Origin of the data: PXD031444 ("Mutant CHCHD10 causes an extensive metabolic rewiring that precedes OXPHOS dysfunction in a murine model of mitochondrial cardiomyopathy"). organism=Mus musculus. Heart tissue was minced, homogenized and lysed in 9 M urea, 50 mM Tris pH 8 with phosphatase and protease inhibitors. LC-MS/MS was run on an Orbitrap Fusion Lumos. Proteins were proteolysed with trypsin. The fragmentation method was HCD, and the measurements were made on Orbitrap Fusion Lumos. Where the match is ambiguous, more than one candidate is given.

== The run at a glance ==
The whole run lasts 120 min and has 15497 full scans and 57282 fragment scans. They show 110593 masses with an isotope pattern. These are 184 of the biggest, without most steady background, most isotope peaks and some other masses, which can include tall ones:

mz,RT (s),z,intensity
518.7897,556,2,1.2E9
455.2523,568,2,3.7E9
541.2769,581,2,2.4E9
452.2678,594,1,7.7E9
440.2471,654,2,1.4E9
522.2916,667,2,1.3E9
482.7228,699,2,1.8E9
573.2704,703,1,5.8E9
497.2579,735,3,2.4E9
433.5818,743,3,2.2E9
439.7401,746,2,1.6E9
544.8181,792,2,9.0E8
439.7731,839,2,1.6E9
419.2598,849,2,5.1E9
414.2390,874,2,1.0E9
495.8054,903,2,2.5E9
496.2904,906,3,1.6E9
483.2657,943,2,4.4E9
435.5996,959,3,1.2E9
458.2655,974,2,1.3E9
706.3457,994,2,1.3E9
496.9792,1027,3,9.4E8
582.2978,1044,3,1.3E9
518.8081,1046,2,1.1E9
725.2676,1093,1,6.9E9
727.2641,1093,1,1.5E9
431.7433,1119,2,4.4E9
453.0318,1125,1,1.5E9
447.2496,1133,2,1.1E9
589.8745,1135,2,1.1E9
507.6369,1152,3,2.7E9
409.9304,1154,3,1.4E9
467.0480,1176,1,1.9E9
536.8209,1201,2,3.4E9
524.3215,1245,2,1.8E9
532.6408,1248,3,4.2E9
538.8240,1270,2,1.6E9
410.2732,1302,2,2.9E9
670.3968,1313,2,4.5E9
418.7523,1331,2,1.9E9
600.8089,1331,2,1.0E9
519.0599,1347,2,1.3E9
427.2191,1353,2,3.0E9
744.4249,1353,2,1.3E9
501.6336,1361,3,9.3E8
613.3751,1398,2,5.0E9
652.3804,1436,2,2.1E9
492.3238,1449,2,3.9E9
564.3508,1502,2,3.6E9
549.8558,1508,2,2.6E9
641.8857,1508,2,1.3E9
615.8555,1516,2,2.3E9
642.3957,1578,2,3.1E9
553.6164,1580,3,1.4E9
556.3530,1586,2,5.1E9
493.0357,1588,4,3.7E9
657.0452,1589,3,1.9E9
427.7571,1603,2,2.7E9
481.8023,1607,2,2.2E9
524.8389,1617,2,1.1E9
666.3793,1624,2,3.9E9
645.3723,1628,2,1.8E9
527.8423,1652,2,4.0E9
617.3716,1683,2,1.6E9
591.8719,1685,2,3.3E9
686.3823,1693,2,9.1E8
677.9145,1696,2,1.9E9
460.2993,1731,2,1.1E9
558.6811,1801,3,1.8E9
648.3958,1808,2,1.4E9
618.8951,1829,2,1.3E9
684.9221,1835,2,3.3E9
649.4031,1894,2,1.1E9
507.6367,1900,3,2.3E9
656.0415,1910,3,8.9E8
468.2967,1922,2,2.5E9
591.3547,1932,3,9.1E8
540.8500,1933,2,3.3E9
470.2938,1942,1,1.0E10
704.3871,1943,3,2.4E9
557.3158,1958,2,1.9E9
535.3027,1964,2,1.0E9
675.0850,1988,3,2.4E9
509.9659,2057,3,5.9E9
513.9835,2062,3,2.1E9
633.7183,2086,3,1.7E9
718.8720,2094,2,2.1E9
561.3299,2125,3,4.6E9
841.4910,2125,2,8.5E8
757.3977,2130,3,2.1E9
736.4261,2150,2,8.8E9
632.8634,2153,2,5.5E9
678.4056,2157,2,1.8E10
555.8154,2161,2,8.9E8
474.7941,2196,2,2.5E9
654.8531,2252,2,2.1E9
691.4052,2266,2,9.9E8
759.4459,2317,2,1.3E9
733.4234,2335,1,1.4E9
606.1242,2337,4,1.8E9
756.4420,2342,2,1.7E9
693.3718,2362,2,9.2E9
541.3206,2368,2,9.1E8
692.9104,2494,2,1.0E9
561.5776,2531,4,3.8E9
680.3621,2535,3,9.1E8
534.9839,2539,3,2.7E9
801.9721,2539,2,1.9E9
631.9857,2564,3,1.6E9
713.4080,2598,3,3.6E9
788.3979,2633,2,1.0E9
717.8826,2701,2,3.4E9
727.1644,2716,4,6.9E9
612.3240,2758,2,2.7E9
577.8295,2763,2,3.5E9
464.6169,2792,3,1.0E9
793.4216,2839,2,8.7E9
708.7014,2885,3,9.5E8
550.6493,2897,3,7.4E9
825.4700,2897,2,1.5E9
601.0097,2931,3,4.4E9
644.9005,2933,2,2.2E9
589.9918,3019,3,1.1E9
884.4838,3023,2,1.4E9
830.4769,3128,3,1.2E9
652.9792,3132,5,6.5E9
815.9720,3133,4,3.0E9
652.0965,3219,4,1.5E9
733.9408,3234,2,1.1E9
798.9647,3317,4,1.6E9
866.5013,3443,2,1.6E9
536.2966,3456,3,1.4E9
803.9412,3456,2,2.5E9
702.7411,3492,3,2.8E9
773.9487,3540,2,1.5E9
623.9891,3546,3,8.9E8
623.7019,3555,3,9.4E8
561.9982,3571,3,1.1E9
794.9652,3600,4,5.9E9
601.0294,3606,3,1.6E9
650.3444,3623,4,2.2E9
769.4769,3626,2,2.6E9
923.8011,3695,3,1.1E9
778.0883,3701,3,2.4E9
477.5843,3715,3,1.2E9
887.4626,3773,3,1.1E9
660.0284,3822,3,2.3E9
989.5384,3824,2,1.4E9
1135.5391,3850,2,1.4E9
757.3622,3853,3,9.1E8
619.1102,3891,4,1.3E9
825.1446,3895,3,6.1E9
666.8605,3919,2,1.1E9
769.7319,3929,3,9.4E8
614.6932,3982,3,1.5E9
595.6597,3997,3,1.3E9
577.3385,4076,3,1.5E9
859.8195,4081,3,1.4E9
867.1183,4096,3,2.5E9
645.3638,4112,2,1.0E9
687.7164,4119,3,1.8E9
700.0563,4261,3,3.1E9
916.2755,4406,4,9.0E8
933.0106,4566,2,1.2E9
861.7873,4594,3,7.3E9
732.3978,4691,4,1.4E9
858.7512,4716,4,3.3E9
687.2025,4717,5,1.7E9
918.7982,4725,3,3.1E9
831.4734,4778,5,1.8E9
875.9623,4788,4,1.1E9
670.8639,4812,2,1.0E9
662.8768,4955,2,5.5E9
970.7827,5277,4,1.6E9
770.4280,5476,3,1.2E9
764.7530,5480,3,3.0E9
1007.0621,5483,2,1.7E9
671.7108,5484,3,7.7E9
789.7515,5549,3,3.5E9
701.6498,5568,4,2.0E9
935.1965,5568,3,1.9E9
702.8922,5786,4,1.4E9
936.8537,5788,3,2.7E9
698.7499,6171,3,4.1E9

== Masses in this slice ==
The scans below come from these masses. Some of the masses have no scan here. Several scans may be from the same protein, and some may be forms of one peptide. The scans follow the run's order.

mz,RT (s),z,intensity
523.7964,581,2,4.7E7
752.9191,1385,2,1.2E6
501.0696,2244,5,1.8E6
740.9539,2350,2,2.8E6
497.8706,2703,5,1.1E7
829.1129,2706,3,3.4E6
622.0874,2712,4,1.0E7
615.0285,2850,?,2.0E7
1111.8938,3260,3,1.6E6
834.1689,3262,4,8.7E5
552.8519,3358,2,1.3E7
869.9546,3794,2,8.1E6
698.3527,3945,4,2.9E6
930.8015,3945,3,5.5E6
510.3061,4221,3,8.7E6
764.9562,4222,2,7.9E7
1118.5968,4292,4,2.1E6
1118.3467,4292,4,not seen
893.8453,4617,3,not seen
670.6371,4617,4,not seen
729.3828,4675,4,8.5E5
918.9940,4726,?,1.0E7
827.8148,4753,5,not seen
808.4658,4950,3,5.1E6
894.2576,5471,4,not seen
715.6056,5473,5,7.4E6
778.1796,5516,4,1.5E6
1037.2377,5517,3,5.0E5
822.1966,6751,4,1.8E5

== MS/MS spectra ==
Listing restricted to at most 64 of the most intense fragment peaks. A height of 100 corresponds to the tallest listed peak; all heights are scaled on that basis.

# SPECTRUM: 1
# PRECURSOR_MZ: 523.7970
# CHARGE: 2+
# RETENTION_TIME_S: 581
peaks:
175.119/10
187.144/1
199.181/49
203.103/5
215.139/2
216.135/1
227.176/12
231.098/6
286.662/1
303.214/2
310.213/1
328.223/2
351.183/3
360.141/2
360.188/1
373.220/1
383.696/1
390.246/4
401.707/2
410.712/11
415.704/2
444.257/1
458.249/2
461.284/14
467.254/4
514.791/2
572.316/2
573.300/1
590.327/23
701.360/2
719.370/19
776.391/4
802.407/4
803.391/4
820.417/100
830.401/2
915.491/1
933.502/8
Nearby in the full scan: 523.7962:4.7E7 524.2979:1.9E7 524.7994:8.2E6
Candidate: LTLEMQRR, 90%
Peak identities: y1 at 175.119, y4 at 590.327, y5 at 719.370, y5++ at 360.188, y7 at 933.502, y7++ at 467.254, b2 at 215.139, b3 at 328.223, y4-H2O at 572.316, y4-NH3 at 573.300, y5-H2O at 701.360, y5-H2O++ at 351.183, y7-H2O at 915.491, y7-H2O++ at 458.249, b3-H2O at 310.213, a2 at 187.144, p-H2O++ at 514.791

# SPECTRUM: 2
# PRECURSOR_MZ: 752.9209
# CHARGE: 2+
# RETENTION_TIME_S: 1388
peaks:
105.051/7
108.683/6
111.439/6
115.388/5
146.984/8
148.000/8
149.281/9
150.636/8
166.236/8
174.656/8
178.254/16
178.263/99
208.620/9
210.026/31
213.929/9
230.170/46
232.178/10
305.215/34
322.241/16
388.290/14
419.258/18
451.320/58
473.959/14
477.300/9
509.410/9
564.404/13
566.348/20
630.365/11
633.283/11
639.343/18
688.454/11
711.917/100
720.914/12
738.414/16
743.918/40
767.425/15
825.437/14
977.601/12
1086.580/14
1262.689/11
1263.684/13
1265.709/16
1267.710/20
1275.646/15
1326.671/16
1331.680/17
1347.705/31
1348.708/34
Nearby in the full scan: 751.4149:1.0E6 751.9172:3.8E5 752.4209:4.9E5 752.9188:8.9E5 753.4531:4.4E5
Candidate: [+304.2071]-NGYVSNDK[+304.2071], 99%
Peak identities: y1 at 451.320, y2 at 566.348, y4 at 767.425, y7 at 1086.580, b1 at 419.258, b3 at 639.343, b4 at 738.414, b5 at 825.437, p-H2O++ at 743.918, tag ion at 305.215

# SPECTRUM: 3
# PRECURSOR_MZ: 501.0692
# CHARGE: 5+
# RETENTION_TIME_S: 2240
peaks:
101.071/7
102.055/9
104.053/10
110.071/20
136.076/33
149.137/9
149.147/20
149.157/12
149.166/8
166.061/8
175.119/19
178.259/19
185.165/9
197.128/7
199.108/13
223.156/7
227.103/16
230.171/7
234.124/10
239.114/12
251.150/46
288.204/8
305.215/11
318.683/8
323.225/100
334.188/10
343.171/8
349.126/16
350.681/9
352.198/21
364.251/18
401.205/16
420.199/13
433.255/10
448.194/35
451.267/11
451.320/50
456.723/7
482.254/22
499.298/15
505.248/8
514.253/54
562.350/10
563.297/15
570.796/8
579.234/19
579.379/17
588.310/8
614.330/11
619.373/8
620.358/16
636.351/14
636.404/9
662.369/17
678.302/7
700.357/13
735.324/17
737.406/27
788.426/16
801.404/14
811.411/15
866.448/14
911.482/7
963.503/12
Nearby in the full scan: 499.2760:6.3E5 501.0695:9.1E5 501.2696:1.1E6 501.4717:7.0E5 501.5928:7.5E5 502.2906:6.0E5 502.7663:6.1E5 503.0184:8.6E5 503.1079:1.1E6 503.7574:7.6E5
Candidate: [+304.2071]-LHTVYQSVELPETHQM[+15.9949]LR, 90%
Peak identities: y1 at 175.119, y2 at 288.204, y4 at 563.297, y5 at 700.357, y5++ at 350.681, y5+++ at 234.124, y6 at 801.404, y6++ at 401.205, y8++ at 514.253, y8+++ at 343.171, y9++ at 570.796, y4-CH4SO at 499.298, y5-CH4SO++ at 318.683, y6-CH4SO at 737.406, y7-CH4SO at 866.448, y7-H2O++ at 456.723, y8-CH4SO at 963.503, y8-CH4SO++ at 482.254, y8-H2O++ at 505.248, Q immonium at 101.071, E immonium at 102.055, M immonium at 104.053, H immonium at 110.071, Y immonium at 136.076, tag ion at 305.215

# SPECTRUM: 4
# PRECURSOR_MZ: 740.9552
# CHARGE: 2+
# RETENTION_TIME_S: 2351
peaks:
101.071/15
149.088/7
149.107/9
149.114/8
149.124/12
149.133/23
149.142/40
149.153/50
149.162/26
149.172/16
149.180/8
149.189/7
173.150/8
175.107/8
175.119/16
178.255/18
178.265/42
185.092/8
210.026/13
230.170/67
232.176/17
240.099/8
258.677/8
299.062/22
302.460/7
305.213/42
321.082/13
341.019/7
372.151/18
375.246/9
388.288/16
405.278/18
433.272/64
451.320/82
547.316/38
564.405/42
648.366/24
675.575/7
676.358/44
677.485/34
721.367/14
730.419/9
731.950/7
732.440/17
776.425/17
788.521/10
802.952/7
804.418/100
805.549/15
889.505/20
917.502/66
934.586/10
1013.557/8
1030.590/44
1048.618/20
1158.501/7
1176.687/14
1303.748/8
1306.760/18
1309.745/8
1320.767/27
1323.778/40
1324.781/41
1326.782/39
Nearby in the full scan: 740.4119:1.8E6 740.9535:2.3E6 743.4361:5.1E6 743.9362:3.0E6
Candidate: [+304.2071]-QNEQLLK[+304.2071], 99%
Peak identities: y1 at 451.320, y2 at 564.405, y3 at 677.485, y4 at 805.549, y5 at 934.586, b1 at 433.272, b2 at 547.316, b3 at 676.358, b4 at 804.418, b5 at 917.502, b6 at 1030.590, y4-NH3 at 788.521, b6-NH3 at 1013.557, a1 at 405.278, a3 at 648.366, a4 at 776.425, a5 at 889.505, p-H2O++ at 731.950, p-NH3++ at 732.440, int NEQ at 372.151, Q immonium at 101.071, tag ion at 305.213

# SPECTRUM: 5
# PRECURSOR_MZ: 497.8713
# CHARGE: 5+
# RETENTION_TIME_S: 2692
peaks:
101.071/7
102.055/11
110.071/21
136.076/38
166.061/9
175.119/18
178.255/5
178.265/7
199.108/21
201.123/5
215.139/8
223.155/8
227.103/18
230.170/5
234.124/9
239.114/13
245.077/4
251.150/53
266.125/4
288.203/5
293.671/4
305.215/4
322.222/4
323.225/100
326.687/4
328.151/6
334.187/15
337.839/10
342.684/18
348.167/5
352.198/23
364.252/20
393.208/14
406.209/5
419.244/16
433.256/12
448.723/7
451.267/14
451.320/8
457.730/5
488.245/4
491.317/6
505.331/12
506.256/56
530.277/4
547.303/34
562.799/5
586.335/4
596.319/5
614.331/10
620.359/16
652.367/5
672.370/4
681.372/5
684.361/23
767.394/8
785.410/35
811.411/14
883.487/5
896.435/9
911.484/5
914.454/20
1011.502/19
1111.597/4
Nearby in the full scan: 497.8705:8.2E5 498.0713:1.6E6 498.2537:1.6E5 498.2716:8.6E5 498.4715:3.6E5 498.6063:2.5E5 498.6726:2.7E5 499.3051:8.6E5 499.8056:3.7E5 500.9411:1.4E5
Relative to scan 3, the neutral mass is about 15.99 Da lighter. Recurring here: scan 3's y1 and y2. Moved by the same mass, divided by the ion's charge: scan 3's y4 to 547.303, y5 to 684.361, y5++ to 342.684, y6 to 785.410, y6++ to 393.208.
Candidate: [+304.2071]-LHTVYQSVELPETHQMLR, 99%
Peak identities: y1 at 175.119, y2 at 288.203, y3 at 419.244, y4 at 547.303, y5 at 684.361, y5++ at 342.684, y6 at 785.410, y6++ at 393.208, y7 at 914.454, y7++ at 457.730, y8 at 1011.502, y8++ at 506.256, y8+++ at 337.839, y9++ at 562.799, b9++ at 681.372, y4-NH3 at 530.277, y6-H2O at 767.394, y7-H2O at 896.435, y7-H2O++ at 448.723, b9-H2O++ at 672.370, int PE-CO at 199.108, int TV at 201.123, int PE at 227.103, int HT at 239.114, int HQ at 266.125, int PET at 328.151, Q immonium at 101.071, E immonium at 102.055, H immonium at 110.071, Y immonium at 136.076, tag ion at 305.215

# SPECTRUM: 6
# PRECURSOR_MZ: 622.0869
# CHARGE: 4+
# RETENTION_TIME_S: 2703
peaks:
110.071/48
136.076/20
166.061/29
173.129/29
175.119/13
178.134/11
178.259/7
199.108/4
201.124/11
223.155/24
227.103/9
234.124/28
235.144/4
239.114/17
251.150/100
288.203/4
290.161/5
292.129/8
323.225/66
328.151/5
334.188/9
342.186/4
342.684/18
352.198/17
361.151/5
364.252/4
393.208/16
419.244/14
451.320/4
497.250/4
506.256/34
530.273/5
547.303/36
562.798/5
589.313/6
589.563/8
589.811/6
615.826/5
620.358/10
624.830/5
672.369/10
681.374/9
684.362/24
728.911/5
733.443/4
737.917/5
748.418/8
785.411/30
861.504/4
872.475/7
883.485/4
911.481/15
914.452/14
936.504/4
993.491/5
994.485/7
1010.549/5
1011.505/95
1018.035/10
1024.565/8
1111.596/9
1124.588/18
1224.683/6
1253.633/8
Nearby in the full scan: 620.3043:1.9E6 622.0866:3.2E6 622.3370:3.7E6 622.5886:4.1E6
The same neutral mass as scan 5, in a different charge state and at about the same time. The peaks in common include that scan's y5, y5++, y6, y6++, y7, y8, y8++ and y9++.
Candidate: [+304.2071]-LHTVYQSVELPETHQMLR, 99%
Peak identities: y1 at 175.119, y2 at 288.203, y3 at 419.244, y4 at 547.303, y5 at 684.362, y5++ at 342.684, y6 at 785.411, y6++ at 393.208, y7 at 914.452, y8 at 1011.505, y8++ at 506.256, y9 at 1124.588, y9++ at 562.798, y10 at 1253.633, b9++ at 681.374, b10++ at 737.917, y4-NH3 at 530.273, y8-H2O at 993.491, y8-NH3 at 994.485, y8-H2O++ at 497.250, b9-H2O++ at 672.369, b10-H2O++ at 728.911, int TV-CO at 173.129, int PE-CO at 199.108, int TV at 201.124, int PE at 227.103, int HT at 239.114, int YQ at 292.129, int PET at 328.151, H immonium at 110.071, Y immonium at 136.076

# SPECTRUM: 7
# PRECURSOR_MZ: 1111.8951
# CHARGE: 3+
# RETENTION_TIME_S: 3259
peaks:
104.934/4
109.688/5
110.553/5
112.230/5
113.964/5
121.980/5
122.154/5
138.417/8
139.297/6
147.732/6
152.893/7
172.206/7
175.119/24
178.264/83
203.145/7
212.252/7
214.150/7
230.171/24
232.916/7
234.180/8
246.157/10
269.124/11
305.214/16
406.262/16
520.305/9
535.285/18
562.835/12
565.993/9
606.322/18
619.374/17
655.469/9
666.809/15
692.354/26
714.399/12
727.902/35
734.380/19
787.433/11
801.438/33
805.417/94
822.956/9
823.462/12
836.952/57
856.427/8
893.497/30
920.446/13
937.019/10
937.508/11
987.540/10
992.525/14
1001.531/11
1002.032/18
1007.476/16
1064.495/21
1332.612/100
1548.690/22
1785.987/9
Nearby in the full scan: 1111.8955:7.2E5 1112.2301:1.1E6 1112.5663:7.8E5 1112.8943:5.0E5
Candidate: [+304.2071]-TNGDK[+304.2071]IGC[+57.0215]FALSEPGNGSDAGAASTTAR, 99%
Peak identities: y1 at 175.119, y2 at 246.157, y5 at 535.285, y6 at 606.322, y8 at 734.380, y9 at 805.417, y10 at 920.446, y11 at 1007.476, y12 at 1064.495, y15 at 1332.612, y15++ at 666.809, y17 at 1548.690, b1 at 406.262, b2 at 520.305, b4 at 692.354, b5++ at 562.835, b6++ at 619.374, b8++ at 727.902, b9++ at 801.438, b10++ at 836.952, b11 at 1785.987, b11++ at 893.497, b12++ at 937.019, b13++ at 1001.531, b13-H2O++ at 992.525, int PGN at 269.124, tag ion at 305.214, b13++ isotope at 1002.032

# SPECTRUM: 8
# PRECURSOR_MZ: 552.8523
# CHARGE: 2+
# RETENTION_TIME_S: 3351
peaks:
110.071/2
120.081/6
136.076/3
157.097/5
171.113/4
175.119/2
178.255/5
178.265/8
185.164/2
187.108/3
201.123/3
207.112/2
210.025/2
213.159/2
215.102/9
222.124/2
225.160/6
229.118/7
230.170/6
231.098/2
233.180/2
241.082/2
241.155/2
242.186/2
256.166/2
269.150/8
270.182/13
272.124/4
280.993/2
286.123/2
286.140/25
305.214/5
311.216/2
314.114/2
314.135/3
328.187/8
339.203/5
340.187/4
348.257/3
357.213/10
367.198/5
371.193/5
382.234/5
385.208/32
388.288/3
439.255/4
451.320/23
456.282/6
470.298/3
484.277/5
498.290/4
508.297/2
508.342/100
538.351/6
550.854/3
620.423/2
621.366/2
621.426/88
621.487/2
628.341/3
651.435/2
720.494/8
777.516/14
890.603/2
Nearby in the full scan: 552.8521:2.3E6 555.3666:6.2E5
Candidate: VDLGVLGK[+304.2071], 99%
Peak identities: y1 at 451.320, y2 at 508.342, y3 at 621.426, y4 at 720.494, y5 at 777.516, y6 at 890.603, b2 at 215.102, b3 at 328.187, b4 at 385.208, b5 at 484.277, b4-H2O at 367.198, a2 at 187.108, a4 at 357.213, a5 at 456.282, int GV at 157.097, int LG at 171.113, int VL-CO at 185.164, int DL-CO at 201.123, int VL at 213.159, int DL at 229.118, int LGV at 270.182, int DLG at 286.140, tag ion at 305.214

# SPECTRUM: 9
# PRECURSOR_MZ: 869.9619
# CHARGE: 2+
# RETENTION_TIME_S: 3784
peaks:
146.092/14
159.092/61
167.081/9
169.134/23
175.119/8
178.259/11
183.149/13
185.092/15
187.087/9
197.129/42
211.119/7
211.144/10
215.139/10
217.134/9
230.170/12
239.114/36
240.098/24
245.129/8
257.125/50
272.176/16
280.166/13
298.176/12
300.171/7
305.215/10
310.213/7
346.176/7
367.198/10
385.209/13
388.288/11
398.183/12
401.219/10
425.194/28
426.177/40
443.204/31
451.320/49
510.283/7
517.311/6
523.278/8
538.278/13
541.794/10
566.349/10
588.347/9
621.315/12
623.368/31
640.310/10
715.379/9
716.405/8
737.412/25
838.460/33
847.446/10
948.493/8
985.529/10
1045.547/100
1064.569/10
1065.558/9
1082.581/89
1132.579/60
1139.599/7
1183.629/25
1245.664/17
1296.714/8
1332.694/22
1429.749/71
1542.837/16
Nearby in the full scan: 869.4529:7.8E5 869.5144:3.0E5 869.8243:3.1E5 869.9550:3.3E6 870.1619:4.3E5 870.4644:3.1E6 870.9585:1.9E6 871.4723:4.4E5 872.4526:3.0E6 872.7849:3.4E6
Candidate: QQWITPFTNGDK[+304.2071], 99%
Peak identities: y1 at 451.320, y2 at 566.349, y3 at 623.368, y4 at 737.412, y5 at 838.460, y6 at 985.529, y7 at 1082.581, y7++ at 541.794, y8 at 1183.629, y9 at 1296.714, b2 at 257.125, b3 at 443.204, y7-H2O at 1064.569, y7-NH3 at 1065.558, b2-H2O at 239.114, b2-NH3 at 240.098, b3-H2O at 425.194, b3-NH3 at 426.177, b4-H2O at 538.278, b5-NH3 at 640.310, int IT-H2O at 197.129, int IT at 215.139, int PF-CO at 217.134, int PF at 245.129, int WI-CO at 272.176, int WI at 300.171, int TPF at 346.176, int WIT at 401.219, W immonium at 159.092, tag ion at 305.215

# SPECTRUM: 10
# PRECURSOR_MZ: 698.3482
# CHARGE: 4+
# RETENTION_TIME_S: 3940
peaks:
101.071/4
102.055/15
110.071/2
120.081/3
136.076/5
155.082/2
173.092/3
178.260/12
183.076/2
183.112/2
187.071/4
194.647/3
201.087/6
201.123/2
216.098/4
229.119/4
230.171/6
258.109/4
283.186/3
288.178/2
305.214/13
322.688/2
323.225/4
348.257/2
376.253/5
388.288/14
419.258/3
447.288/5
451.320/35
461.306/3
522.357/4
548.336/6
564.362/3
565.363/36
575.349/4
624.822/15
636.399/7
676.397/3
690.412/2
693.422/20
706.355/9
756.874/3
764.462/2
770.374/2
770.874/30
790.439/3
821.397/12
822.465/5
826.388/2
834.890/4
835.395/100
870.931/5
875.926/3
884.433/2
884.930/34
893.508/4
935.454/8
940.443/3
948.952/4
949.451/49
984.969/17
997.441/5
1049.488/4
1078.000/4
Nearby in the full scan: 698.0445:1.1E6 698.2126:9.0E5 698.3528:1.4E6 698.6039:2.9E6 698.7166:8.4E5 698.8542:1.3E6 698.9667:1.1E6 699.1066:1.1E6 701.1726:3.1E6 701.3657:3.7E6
Candidate: [+304.2071]-NFFTRYDYEEVEAEGANK[+304.2071], 90%
Peak identities: y1 at 451.320, y2 at 565.363, y2++ at 283.186, y3 at 636.399, y4 at 693.422, y5 at 822.465, y6 at 893.508, b1 at 419.258, b7++ at 624.822, b8++ at 706.355, b9++ at 770.874, b10++ at 835.395, b11++ at 884.930, b12++ at 949.451, b13++ at 984.969, b14++ at 1049.488, b15++ at 1078.000, y2-NH3 at 548.336, y4-NH3 at 676.397, b10-H2O++ at 826.388, b11-H2O++ at 875.926, b12-H2O++ at 940.443, int EA-CO at 173.092, int EA-H2O at 183.076, int EG at 187.071, int EA at 201.087, int EV-CO at 201.123, int EV at 229.119, int AEG at 258.109, E immonium at 102.055, F immonium at 120.081, Y immonium at 136.076, tag ion at 305.214

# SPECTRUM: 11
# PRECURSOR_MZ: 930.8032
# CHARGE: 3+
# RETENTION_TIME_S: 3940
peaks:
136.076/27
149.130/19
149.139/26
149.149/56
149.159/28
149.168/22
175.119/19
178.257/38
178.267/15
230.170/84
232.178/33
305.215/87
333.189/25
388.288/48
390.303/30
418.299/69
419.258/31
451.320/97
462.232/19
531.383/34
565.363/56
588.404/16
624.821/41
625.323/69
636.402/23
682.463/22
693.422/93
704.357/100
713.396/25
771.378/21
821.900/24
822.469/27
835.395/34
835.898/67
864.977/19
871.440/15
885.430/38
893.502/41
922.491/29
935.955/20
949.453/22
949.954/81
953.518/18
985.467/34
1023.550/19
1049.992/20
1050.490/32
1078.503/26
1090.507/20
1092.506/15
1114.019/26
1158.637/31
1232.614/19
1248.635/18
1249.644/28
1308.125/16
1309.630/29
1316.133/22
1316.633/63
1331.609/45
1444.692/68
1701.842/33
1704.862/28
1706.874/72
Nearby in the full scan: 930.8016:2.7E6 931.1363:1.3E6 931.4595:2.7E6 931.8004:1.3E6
Same neutral mass as scan 10, in a different charge state and at about the same time. The peaks in common include scan 10's b10++, b12++, y1, y2, y3, y4, y5 and y6.
Candidate: [+304.2071]-NFFTRYDYEEVEAEGANK[+304.2071], 99%
Peak identities: y1 at 451.320, y2 at 565.363, y3 at 636.402, y4 at 693.422, y5 at 822.469, y6 at 893.502, b1 at 419.258, b3 at 713.396, b7 at 1248.635, b7++ at 624.821, b10++ at 835.395, b12++ at 949.453, b5-NH3 at 953.518, Y immonium at 136.076, tag ion at 305.215, b10++ isotope at 835.898

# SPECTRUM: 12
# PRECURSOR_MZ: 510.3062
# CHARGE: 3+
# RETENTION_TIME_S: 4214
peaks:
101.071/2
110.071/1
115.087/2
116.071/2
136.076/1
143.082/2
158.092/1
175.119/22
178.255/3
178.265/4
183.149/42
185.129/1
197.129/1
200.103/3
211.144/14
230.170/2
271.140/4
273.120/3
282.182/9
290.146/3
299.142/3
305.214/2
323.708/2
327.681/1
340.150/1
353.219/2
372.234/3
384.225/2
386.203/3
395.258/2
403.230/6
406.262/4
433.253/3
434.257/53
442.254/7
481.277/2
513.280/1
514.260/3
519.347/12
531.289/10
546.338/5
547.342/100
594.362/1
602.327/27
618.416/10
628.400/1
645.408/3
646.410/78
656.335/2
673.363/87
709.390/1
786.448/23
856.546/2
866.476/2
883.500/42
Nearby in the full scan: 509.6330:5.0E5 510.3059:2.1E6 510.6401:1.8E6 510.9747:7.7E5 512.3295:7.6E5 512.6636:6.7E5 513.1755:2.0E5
Candidate: [+304.2071]-ELVPIAAQLDR, 99%
Peak identities: y1 at 175.119, y2 at 290.146, y3 at 403.230, y4 at 531.289, y5 at 602.327, y6 at 673.363, y7 at 786.448, y8 at 883.500, y8++ at 442.254, b1 at 434.257, b2 at 547.342, b3 at 646.410, b5 at 856.546, y1-NH3 at 158.092, y2-NH3 at 273.120, y3-NH3 at 386.203, y4-H2O at 513.280, y4-NH3 at 514.260, y6-NH3 at 656.335, y8-NH3 at 866.476, y8-H2O++ at 433.253, b3-H2O at 628.400, a1 at 406.262, a2 at 519.347, a3 at 618.416, int AA-CO at 115.087, int AA at 143.082, int PI-CO at 183.149, int IA at 185.129, int VP at 197.129, int AQ at 200.103, int PI at 211.144, int AAQ at 271.140, int PIA at 282.182, int PIAA at 353.219, int IAAQ at 384.225, int PIAAQ at 481.277, int PIAAQL at 594.362, Q immonium at 101.071, tag ion at 305.214

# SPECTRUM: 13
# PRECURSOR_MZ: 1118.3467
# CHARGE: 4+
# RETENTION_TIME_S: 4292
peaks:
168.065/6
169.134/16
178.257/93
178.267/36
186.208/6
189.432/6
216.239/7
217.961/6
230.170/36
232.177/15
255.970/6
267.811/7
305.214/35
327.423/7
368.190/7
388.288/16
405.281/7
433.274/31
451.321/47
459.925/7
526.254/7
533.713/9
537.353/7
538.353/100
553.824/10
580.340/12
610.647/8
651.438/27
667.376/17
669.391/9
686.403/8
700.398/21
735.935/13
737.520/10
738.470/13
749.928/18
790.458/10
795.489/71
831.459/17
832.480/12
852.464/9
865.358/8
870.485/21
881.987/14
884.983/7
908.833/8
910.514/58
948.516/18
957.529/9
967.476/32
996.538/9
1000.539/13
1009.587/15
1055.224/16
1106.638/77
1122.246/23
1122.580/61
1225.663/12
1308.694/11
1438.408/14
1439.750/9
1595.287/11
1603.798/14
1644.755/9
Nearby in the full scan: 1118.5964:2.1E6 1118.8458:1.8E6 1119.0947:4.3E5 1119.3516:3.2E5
Candidate: [+304.2071]-QFSANDK[+304.2071]VYTVEK[+304.2071]ADNFEYSDPVDGSISK[+304.2071], 99%
Peak identities: y1 at 451.321, y2 at 538.353, y3 at 651.438, y4 at 738.470, y5 at 795.489, y6 at 910.514, y7 at 1009.587, y8 at 1106.638, y8++ at 553.824, y10 at 1308.694, b1 at 433.274, b2 at 580.340, b3 at 667.376, b5 at 852.464, b6 at 967.476, b7++ at 700.398, b8++ at 749.928, b9++ at 831.459, b10++ at 881.987, b15+++ at 870.485, b17+++ at 957.529, b18+++ at 1000.539, b21+++ at 1122.246, a1 at 405.281, tag ion at 305.214, b21+++ isotope at 1122.580

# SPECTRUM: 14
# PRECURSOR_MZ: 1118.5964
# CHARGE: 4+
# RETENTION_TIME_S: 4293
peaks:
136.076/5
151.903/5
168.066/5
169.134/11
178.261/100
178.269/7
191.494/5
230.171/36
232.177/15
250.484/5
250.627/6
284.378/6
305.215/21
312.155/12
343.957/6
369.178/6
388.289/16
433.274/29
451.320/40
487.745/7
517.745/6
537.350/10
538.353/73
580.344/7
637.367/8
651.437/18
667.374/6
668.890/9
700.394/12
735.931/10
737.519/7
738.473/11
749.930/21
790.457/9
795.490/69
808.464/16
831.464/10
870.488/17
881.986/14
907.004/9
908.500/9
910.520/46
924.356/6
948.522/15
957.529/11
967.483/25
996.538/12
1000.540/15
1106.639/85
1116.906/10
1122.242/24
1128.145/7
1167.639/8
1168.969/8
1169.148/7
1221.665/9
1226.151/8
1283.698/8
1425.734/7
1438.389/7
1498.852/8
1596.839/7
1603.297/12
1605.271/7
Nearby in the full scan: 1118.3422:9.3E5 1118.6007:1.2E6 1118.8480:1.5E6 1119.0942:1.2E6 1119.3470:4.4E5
Candidate: [+304.2071]-QFSANDK[+304.2071]VYTVEK[+304.2071]ADNFEYSDPVDGSISK[+304.2071] as its M+1 isotope, 95%
Peak identities: y1 at 451.320, y2 at 538.353, y3 at 651.437, y4 at 738.473, y5 at 795.490, y6 at 910.520, y8 at 1106.639, y9 at 1221.665, b1 at 433.274, b2 at 580.344, b3 at 667.374, b6 at 967.483, b7++ at 700.394, b8 at 1498.852, b8++ at 749.930, b9++ at 831.464, b10++ at 881.986, b13+++ at 808.464, b15+++ at 870.488, b16+++ at 908.500, b17+++ at 957.529, b18+++ at 1000.540, b21+++ at 1122.242, int DPV at 312.155, int PVDG at 369.178, Y immonium at 136.076, tag ion at 305.215

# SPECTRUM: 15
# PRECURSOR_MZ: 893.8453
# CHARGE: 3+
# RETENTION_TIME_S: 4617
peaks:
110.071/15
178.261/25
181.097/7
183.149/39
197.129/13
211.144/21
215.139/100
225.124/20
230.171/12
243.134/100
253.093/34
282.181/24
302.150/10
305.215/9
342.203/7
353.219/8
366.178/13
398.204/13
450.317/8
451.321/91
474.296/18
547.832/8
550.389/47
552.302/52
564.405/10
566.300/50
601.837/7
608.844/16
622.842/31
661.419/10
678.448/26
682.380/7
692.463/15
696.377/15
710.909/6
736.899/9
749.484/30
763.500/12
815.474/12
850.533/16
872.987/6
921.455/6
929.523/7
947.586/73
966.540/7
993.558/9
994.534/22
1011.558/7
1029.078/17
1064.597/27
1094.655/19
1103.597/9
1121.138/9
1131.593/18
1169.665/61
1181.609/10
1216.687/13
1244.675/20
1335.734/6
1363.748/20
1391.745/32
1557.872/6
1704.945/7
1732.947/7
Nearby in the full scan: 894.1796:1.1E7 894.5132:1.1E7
Candidate: ELVPIAAQLDREHLFPTAQVK[+304.2071], 99%
Peak identities: y1 at 451.321, y2 at 550.389, y3 at 678.448, y4 at 749.484, y5 at 850.533, y6 at 947.586, y6++ at 474.296, y7 at 1094.655, y7++ at 547.832, y11++ at 815.474, y12++ at 872.987, y13++ at 929.523, y14++ at 993.558, y15++ at 1029.078, y16++ at 1064.597, y17++ at 1121.138, y18++ at 1169.665, b2 at 243.134, b3 at 342.203, b12 at 1335.734, b13++ at 736.899, b15 at 1732.947, y3-NH3 at 661.419, b2-H2O at 225.124, a2 at 215.139, a15 at 1704.945, int PI-CO at 183.149, int VP at 197.129, int PI at 211.144, int PIA at 282.181, int PIAA at 353.219, int PTAQ at 398.204, H immonium at 110.071, tag ion at 305.215

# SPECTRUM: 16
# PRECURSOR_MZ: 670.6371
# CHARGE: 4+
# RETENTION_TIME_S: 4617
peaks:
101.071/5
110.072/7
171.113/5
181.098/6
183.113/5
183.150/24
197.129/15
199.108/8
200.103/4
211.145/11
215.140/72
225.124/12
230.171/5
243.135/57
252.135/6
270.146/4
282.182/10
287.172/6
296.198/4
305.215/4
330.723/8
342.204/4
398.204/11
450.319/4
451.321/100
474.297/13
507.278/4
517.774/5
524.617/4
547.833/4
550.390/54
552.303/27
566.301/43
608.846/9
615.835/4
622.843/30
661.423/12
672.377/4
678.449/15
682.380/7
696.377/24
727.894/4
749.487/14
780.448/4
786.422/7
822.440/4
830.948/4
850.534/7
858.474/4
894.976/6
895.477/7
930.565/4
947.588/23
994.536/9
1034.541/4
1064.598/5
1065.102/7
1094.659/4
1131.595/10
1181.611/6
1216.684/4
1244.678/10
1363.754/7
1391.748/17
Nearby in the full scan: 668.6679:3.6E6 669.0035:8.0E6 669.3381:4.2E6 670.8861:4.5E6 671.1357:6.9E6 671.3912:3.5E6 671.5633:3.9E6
The same neutral mass as scan 15, at another charge and at about the same time. Shared peaks include scan 15's y3, y4, y5, y6, y6++, y7, y7++ and y16++.
Candidate: ELVPIAAQLDREHLFPTAQVK[+304.2071], 99%
Peak identities: y1 at 451.321, y2 at 550.390, y3 at 678.449, y4 at 749.487, y5 at 850.534, y6 at 947.588, y6++ at 474.297, y7 at 1094.659, y7++ at 547.833, y16++ at 1064.598, b2 at 243.135, b3 at 342.204, y3-NH3 at 661.423, y6-NH3 at 930.565, b2-H2O at 225.124, b13-H2O++ at 727.894, a2 at 215.140, int PT-CO at 171.113, int PT-H2O at 181.098, int PI-CO at 183.150, int VP at 197.129, int PT at 199.108, int AQ at 200.103, int PI at 211.145, int PTA-H2O at 252.135, int PTA at 270.146, int PIA at 282.182, int PTAQ at 398.204, Q immonium at 101.071, H immonium at 110.072, tag ion at 305.215, y16++ isotope at 1065.102

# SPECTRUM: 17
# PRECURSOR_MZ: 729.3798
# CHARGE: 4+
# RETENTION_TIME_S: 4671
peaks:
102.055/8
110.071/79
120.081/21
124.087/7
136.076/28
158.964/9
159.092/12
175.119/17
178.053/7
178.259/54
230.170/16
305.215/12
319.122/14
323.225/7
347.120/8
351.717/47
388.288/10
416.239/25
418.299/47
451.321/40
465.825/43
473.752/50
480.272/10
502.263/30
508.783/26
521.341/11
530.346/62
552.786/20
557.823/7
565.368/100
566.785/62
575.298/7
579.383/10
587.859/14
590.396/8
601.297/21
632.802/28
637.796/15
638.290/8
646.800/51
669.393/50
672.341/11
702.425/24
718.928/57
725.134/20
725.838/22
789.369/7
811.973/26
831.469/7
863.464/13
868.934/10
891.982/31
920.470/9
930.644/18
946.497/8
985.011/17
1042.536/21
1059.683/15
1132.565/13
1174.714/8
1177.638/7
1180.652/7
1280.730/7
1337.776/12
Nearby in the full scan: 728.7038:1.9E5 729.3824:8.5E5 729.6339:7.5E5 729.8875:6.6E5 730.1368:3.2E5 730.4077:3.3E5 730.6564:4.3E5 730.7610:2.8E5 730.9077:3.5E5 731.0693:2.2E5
Candidate: [+304.2071]-LFHEDGEC[+57.0215]WVYDEPLLK[+304.2071]R, 99%
Peak identities: y1 at 175.119, y5 at 930.644, y5++ at 465.825, y6 at 1059.683, y6++ at 530.346, y7 at 1174.714, y7++ at 587.859, y8 at 1337.776, y8++ at 669.393, y9++ at 718.928, y10++ at 811.973, y11++ at 891.982, y13++ at 985.011, y14++ at 1042.536, b1 at 418.299, b2 at 565.368, b3 at 702.425, b3++ at 351.717, b4 at 831.469, b4++ at 416.239, b5 at 946.497, b5++ at 473.752, b6++ at 502.263, b7 at 1132.565, b7++ at 566.785, b8++ at 646.800, b10++ at 789.369, y2-NH3 at 590.396, y6-H2O++ at 521.341, b8-H2O++ at 637.796, p-NH3++++ at 725.134, int C[+57.0215]W-CO at 319.122, int C[+57.0215]W at 347.120, E immonium at 102.055, H immonium at 110.071, F immonium at 120.081, Y immonium at 136.076, W immonium at 159.092, tag ion at 305.215

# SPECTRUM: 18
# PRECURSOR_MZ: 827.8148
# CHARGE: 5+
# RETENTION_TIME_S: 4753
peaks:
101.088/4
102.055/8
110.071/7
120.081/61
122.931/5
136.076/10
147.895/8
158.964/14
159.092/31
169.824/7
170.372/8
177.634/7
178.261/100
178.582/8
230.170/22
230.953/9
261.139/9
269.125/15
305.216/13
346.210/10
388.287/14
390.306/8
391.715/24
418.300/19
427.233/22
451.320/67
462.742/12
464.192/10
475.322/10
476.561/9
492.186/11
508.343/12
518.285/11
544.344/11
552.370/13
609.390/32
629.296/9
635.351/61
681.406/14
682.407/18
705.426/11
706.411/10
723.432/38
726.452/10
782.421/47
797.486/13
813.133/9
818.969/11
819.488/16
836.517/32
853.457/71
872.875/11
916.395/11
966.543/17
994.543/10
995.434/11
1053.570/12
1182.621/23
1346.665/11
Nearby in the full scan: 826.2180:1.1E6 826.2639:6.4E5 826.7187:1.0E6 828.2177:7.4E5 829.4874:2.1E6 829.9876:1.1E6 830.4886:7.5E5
Candidate: [+304.2071]-IGC[+57.0215]FALSEPGNGSDAGAASTTAREEGDSWVLNGTK[+304.2071] as its M+1 isotope, 75%; or [+304.2071]-IGC[+57.0215]FALSEPGN[+0.9840]GSDAGAASTTAREEGDSWVLNGTK[+304.2071], 10%
Peak identities for the first candidate: y1 at 451.320, y2 at 552.370, y3 at 609.390, y4 at 723.432, y5 at 836.517, b1 at 418.300, b2 at 475.322, b3 at 635.351, b4 at 782.421, b5 at 853.457, b6 at 966.543, b7 at 1053.570, b8 at 1182.621, y4-H2O at 705.426, y4-NH3 at 706.411, y5-NH3 at 819.488, a1 at 390.306, int PGN at 269.125, E immonium at 102.055, F immonium at 120.081, W immonium at 159.092, tag ion at 305.216

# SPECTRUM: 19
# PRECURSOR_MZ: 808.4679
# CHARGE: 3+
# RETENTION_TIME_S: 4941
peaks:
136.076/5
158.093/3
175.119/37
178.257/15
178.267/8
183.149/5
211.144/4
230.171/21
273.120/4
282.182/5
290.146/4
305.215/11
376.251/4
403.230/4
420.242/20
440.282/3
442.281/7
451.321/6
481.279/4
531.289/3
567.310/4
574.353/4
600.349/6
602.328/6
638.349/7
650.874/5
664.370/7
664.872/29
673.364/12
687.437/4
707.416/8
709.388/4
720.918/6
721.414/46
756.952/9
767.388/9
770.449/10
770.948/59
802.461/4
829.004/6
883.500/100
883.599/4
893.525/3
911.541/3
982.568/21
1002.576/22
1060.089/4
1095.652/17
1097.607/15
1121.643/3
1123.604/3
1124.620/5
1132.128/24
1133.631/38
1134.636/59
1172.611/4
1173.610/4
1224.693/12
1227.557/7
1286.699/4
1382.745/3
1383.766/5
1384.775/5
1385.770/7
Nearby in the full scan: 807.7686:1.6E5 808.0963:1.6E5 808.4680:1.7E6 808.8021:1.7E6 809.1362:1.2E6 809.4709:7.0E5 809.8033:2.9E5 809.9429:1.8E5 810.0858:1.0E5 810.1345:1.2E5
Against scan 12, the neutral mass is about 894.49 Da heavier. The peaks in common include scan 12's y1, y2, y3, y4, y5, y6 and y8.
Candidate: [+304.2071]-DFAEK[+304.2071]ELVPIAAQLDR, 99%
Peak identities: y1 at 175.119, y2 at 290.146, y3 at 403.230, y4 at 531.289, y5 at 602.328, y6 at 673.364, y8 at 883.500, y9 at 982.568, y10 at 1095.652, y11 at 1224.693, y12++ at 829.004, y13++ at 893.525, y15++ at 1002.576, b1 at 420.242, b2 at 567.310, b3 at 638.349, b4 at 767.388, b5++ at 600.349, b6++ at 664.872, b7++ at 721.414, b8++ at 770.948, b11++ at 911.541, y1-NH3 at 158.093, y2-NH3 at 273.120, p-H2O+++ at 802.461, int PI-CO at 183.149, int PI at 211.144, int PIA at 282.182, int PIAAQ at 481.279, tag ion at 305.215

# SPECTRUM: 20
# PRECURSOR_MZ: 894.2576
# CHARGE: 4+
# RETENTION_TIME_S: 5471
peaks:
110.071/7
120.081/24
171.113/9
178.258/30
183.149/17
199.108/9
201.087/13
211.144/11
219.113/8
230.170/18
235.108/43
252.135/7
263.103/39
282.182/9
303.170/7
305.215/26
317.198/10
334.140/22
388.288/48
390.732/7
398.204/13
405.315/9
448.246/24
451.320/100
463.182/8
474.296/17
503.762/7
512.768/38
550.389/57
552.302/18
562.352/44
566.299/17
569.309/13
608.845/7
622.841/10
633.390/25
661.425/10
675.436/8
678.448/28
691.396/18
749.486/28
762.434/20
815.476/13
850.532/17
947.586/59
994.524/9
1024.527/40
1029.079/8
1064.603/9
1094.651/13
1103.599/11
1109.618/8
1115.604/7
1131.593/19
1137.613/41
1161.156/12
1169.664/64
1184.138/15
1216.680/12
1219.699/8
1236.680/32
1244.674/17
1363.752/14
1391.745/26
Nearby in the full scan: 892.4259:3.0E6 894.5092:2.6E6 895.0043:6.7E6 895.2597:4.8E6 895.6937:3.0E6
Relative to scan 16, the neutral mass is about 894.48 Da heavier. The peaks in common include that scan's y2, y3, y4, y5, y6, y6++, y7 and y16++. Moved by the same mass: scan 16's b2 to 1137.613 (b7 here), b3 to 1236.680 (b8 here).
Candidate: DFAEK[+304.2071]ELVPIAAQLDREHLFPTAQVK[+304.2071], 99%
Peak identities: y1 at 451.320, y2 at 550.389, y3 at 678.448, y4 at 749.486, y5 at 850.532, y6 at 947.586, y6++ at 474.296, y7 at 1094.651, y11++ at 815.476, y15++ at 1029.079, y16++ at 1064.603, y18++ at 1169.664, b2 at 263.103, b3 at 334.140, b4 at 463.182, b5++ at 448.246, b6 at 1024.527, b6++ at 512.768, b7 at 1137.613, b7++ at 569.309, b8 at 1236.680, b17++ at 1115.604, b18++ at 1184.138, y3-NH3 at 661.425, y18-NH3++ at 1161.156, b6-H2O++ at 503.762, a2 at 235.108, a7 at 1109.618, int PT-CO at 171.113, int PI-CO at 183.149, int PT at 199.108, int AE at 201.087, int PI at 211.144, int FA at 219.113, int PIA at 282.182, int PTAQ at 398.204, int EK[+304.2071] at 562.352, int AEK[+304.2071] at 633.390, int K[+304.2071]EL at 675.436, int EK[+304.2071]E at 691.396, int AEK[+304.2071]E at 762.434, H immonium at 110.071, F immonium at 120.081, tag ion at 305.215

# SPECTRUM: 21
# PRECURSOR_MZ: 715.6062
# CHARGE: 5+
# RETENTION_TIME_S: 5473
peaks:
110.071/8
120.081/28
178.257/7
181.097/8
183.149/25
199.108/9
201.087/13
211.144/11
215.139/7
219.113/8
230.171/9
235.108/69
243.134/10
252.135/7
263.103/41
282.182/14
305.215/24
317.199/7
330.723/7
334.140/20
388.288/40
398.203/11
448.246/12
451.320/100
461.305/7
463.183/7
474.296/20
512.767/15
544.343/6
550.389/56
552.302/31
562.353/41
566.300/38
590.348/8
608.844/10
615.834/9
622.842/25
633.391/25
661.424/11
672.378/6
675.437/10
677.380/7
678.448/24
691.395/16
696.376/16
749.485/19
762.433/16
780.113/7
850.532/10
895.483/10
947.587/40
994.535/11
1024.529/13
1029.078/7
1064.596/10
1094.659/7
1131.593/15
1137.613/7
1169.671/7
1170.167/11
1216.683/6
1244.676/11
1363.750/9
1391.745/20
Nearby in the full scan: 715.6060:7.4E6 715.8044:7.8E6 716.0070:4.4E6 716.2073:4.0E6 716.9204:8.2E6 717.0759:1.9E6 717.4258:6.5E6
The same neutral mass as scan 20, in a different charge state and at about the same time. Shared peaks include that scan's y4, y5, y6, y6++, y7, y15++, y16++ and y18++.
Candidate: DFAEK[+304.2071]ELVPIAAQLDREHLFPTAQVK[+304.2071], 99%
Peak identities: y1 at 451.320, y2 at 550.389, y3 at 678.448, y4 at 749.485, y5 at 850.532, y6 at 947.587, y6++ at 474.296, y7 at 1094.659, y15++ at 1029.078, y16++ at 1064.596, y18++ at 1169.671, y18+++ at 780.113, b2 at 263.103, b3 at 334.140, b4 at 463.183, b5 at 895.483, b5++ at 448.246, b6 at 1024.529, b6++ at 512.767, b7 at 1137.613, y3-NH3 at 661.424, a2 at 235.108, int PT-H2O at 181.097, int PI-CO at 183.149, int PT at 199.108, int AE at 201.087, int PI at 211.144, int EL-CO at 215.139, int FA at 219.113, int EL at 243.134, int PIA at 282.182, int PTAQ at 398.203, int EK[+304.2071]-H2O at 544.343, int EK[+304.2071] at 562.353, int AEK[+304.2071] at 633.391, int K[+304.2071]EL at 675.437, int EK[+304.2071]E at 691.395, int AEK[+304.2071]E at 762.433, H immonium at 110.071, F immonium at 120.081, tag ion at 305.215, y18++ isotope at 1170.167

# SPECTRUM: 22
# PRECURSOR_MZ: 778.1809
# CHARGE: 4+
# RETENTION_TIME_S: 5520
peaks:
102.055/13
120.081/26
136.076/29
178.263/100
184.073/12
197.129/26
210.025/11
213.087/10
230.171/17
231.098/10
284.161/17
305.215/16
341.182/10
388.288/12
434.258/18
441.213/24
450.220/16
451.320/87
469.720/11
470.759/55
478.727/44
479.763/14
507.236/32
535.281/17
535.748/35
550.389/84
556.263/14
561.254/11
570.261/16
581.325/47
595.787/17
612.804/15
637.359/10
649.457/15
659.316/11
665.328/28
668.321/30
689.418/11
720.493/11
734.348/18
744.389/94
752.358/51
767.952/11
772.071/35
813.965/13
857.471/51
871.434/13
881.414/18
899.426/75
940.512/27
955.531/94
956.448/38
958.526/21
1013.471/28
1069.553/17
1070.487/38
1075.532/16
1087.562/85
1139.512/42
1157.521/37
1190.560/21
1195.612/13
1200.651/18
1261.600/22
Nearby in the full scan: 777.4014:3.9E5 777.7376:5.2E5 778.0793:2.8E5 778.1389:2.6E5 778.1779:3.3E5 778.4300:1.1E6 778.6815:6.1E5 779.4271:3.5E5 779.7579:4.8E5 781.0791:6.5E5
Candidate: [+304.2071]-EFYLTEIPWK[+304.2071]DEDDAVVK[+304.2071], 99%
Peak identities: y1 at 451.320, y2 at 550.389, y3 at 649.457, y4 at 720.493, y9++ at 813.965, y11++ at 955.531, y11+++ at 637.359, b1 at 434.258, b2 at 581.325, b3 at 744.389, b4 at 857.471, b5 at 958.526, b6 at 1087.562, b7 at 1200.651, b14++ at 1195.612, b5-H2O at 940.512, b6-H2O at 1069.553, int TE-H2O at 213.087, int TE at 231.098, int PWK[+304.2071]DED at 1075.532, E immonium at 102.055, F immonium at 120.081, Y immonium at 136.076, tag ion at 305.215

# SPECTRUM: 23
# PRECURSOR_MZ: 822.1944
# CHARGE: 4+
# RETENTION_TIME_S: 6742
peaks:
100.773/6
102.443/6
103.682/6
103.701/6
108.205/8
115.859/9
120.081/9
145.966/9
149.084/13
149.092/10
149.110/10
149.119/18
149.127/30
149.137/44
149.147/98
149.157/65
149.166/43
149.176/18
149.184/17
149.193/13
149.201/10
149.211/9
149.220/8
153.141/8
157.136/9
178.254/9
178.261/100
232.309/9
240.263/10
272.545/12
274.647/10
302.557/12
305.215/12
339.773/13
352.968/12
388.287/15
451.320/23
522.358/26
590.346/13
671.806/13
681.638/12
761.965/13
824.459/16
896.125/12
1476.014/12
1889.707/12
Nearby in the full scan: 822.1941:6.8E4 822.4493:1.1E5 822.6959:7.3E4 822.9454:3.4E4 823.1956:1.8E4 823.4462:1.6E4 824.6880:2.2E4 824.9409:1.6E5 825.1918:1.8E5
Candidate: unknown

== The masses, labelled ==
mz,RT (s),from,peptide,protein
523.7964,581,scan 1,LTLEMQRR,Prodh
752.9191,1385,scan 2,[+304.2071]-NGYVSNDK[+304.2071],F13b
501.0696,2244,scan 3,[+304.2071]-LHTVYQSVELPETHQM[+15.9949]LR,Acads
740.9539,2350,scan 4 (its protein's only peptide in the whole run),[+304.2071]-QNEQLLK[+304.2071],Plcb4 (rests on one peptide)
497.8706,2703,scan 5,[+304.2071]-LHTVYQSVELPETHQMLR,Acads
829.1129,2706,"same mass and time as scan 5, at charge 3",[+304.2071]-LHTVYQSVELPETHQMLR,Acads
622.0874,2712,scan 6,[+304.2071]-LHTVYQSVELPETHQMLR,Acads
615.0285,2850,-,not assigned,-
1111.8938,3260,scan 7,[+304.2071]-TNGDK[+304.2071]IGC[+57.0215]FALSEPGNGSDAGAASTTAR,Acads
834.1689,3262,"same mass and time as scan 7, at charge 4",[+304.2071]-TNGDK[+304.2071]IGC[+57.0215]FALSEPGNGSDAGAASTTAR,Acads
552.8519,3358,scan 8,VDLGVLGK[+304.2071],Pgm1
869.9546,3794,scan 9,QQWITPFTNGDK[+304.2071],Acads
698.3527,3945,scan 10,[+304.2071]-NFFTRYDYEEVEAEGANK[+304.2071],Pgm1
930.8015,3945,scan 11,[+304.2071]-NFFTRYDYEEVEAEGANK[+304.2071],Pgm1
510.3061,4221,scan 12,[+304.2071]-ELVPIAAQLDR,Acads
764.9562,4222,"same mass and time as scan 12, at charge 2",[+304.2071]-ELVPIAAQLDR,Acads
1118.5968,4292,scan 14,[+304.2071]-QFSANDK[+304.2071]VYTVEK[+304.2071]ADNFEYSDPVDGSISK[+304.2071] as its M+1 isotope,Pgm1
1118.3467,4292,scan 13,[+304.2071]-QFSANDK[+304.2071]VYTVEK[+304.2071]ADNFEYSDPVDGSISK[+304.2071],Pgm1
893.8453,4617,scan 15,ELVPIAAQLDREHLFPTAQVK[+304.2071],Acads
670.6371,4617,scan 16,ELVPIAAQLDREHLFPTAQVK[+304.2071],Acads
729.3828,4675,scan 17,[+304.2071]-LFHEDGEC[+57.0215]WVYDEPLLK[+304.2071]R,Osbpl9
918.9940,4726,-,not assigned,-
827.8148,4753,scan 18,[+304.2071]-IGC[+57.0215]FALSEPGNGSDAGAASTTAREEGDSWVLNGTK[+304.2071] as its M+1 isotope (uncertain),Acads
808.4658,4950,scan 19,[+304.2071]-DFAEK[+304.2071]ELVPIAAQLDR,Acads
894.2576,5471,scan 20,DFAEK[+304.2071]ELVPIAAQLDREHLFPTAQVK[+304.2071],Acads
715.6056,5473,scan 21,DFAEK[+304.2071]ELVPIAAQLDREHLFPTAQVK[+304.2071],Acads
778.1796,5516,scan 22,[+304.2071]-EFYLTEIPWK[+304.2071]DEDDAVVK[+304.2071],Ccdc141
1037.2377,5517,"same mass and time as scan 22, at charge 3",[+304.2071]-EFYLTEIPWK[+304.2071]DEDDAVVK[+304.2071],Ccdc141
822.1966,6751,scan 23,not assigned,-

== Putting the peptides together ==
- Scans 3, 5, 6, 7, 9, 12, 15, 16, 18, 19, 20 and 21: 8 peptides of Short-chain specific acyl-CoA dehydrogenase, mitochondrial (Acads, Q07417). These scans cover residues 25-42, 47-72 and 137-183 of its 412 residues.
- Scans 8, 10, 11, 13 and 14: 3 peptides of Phosphoglucomutase-1 (Pgm1, Q9D0F9). These scans cover residues 165-172, 423-440 and 458-486 of its 562 residues.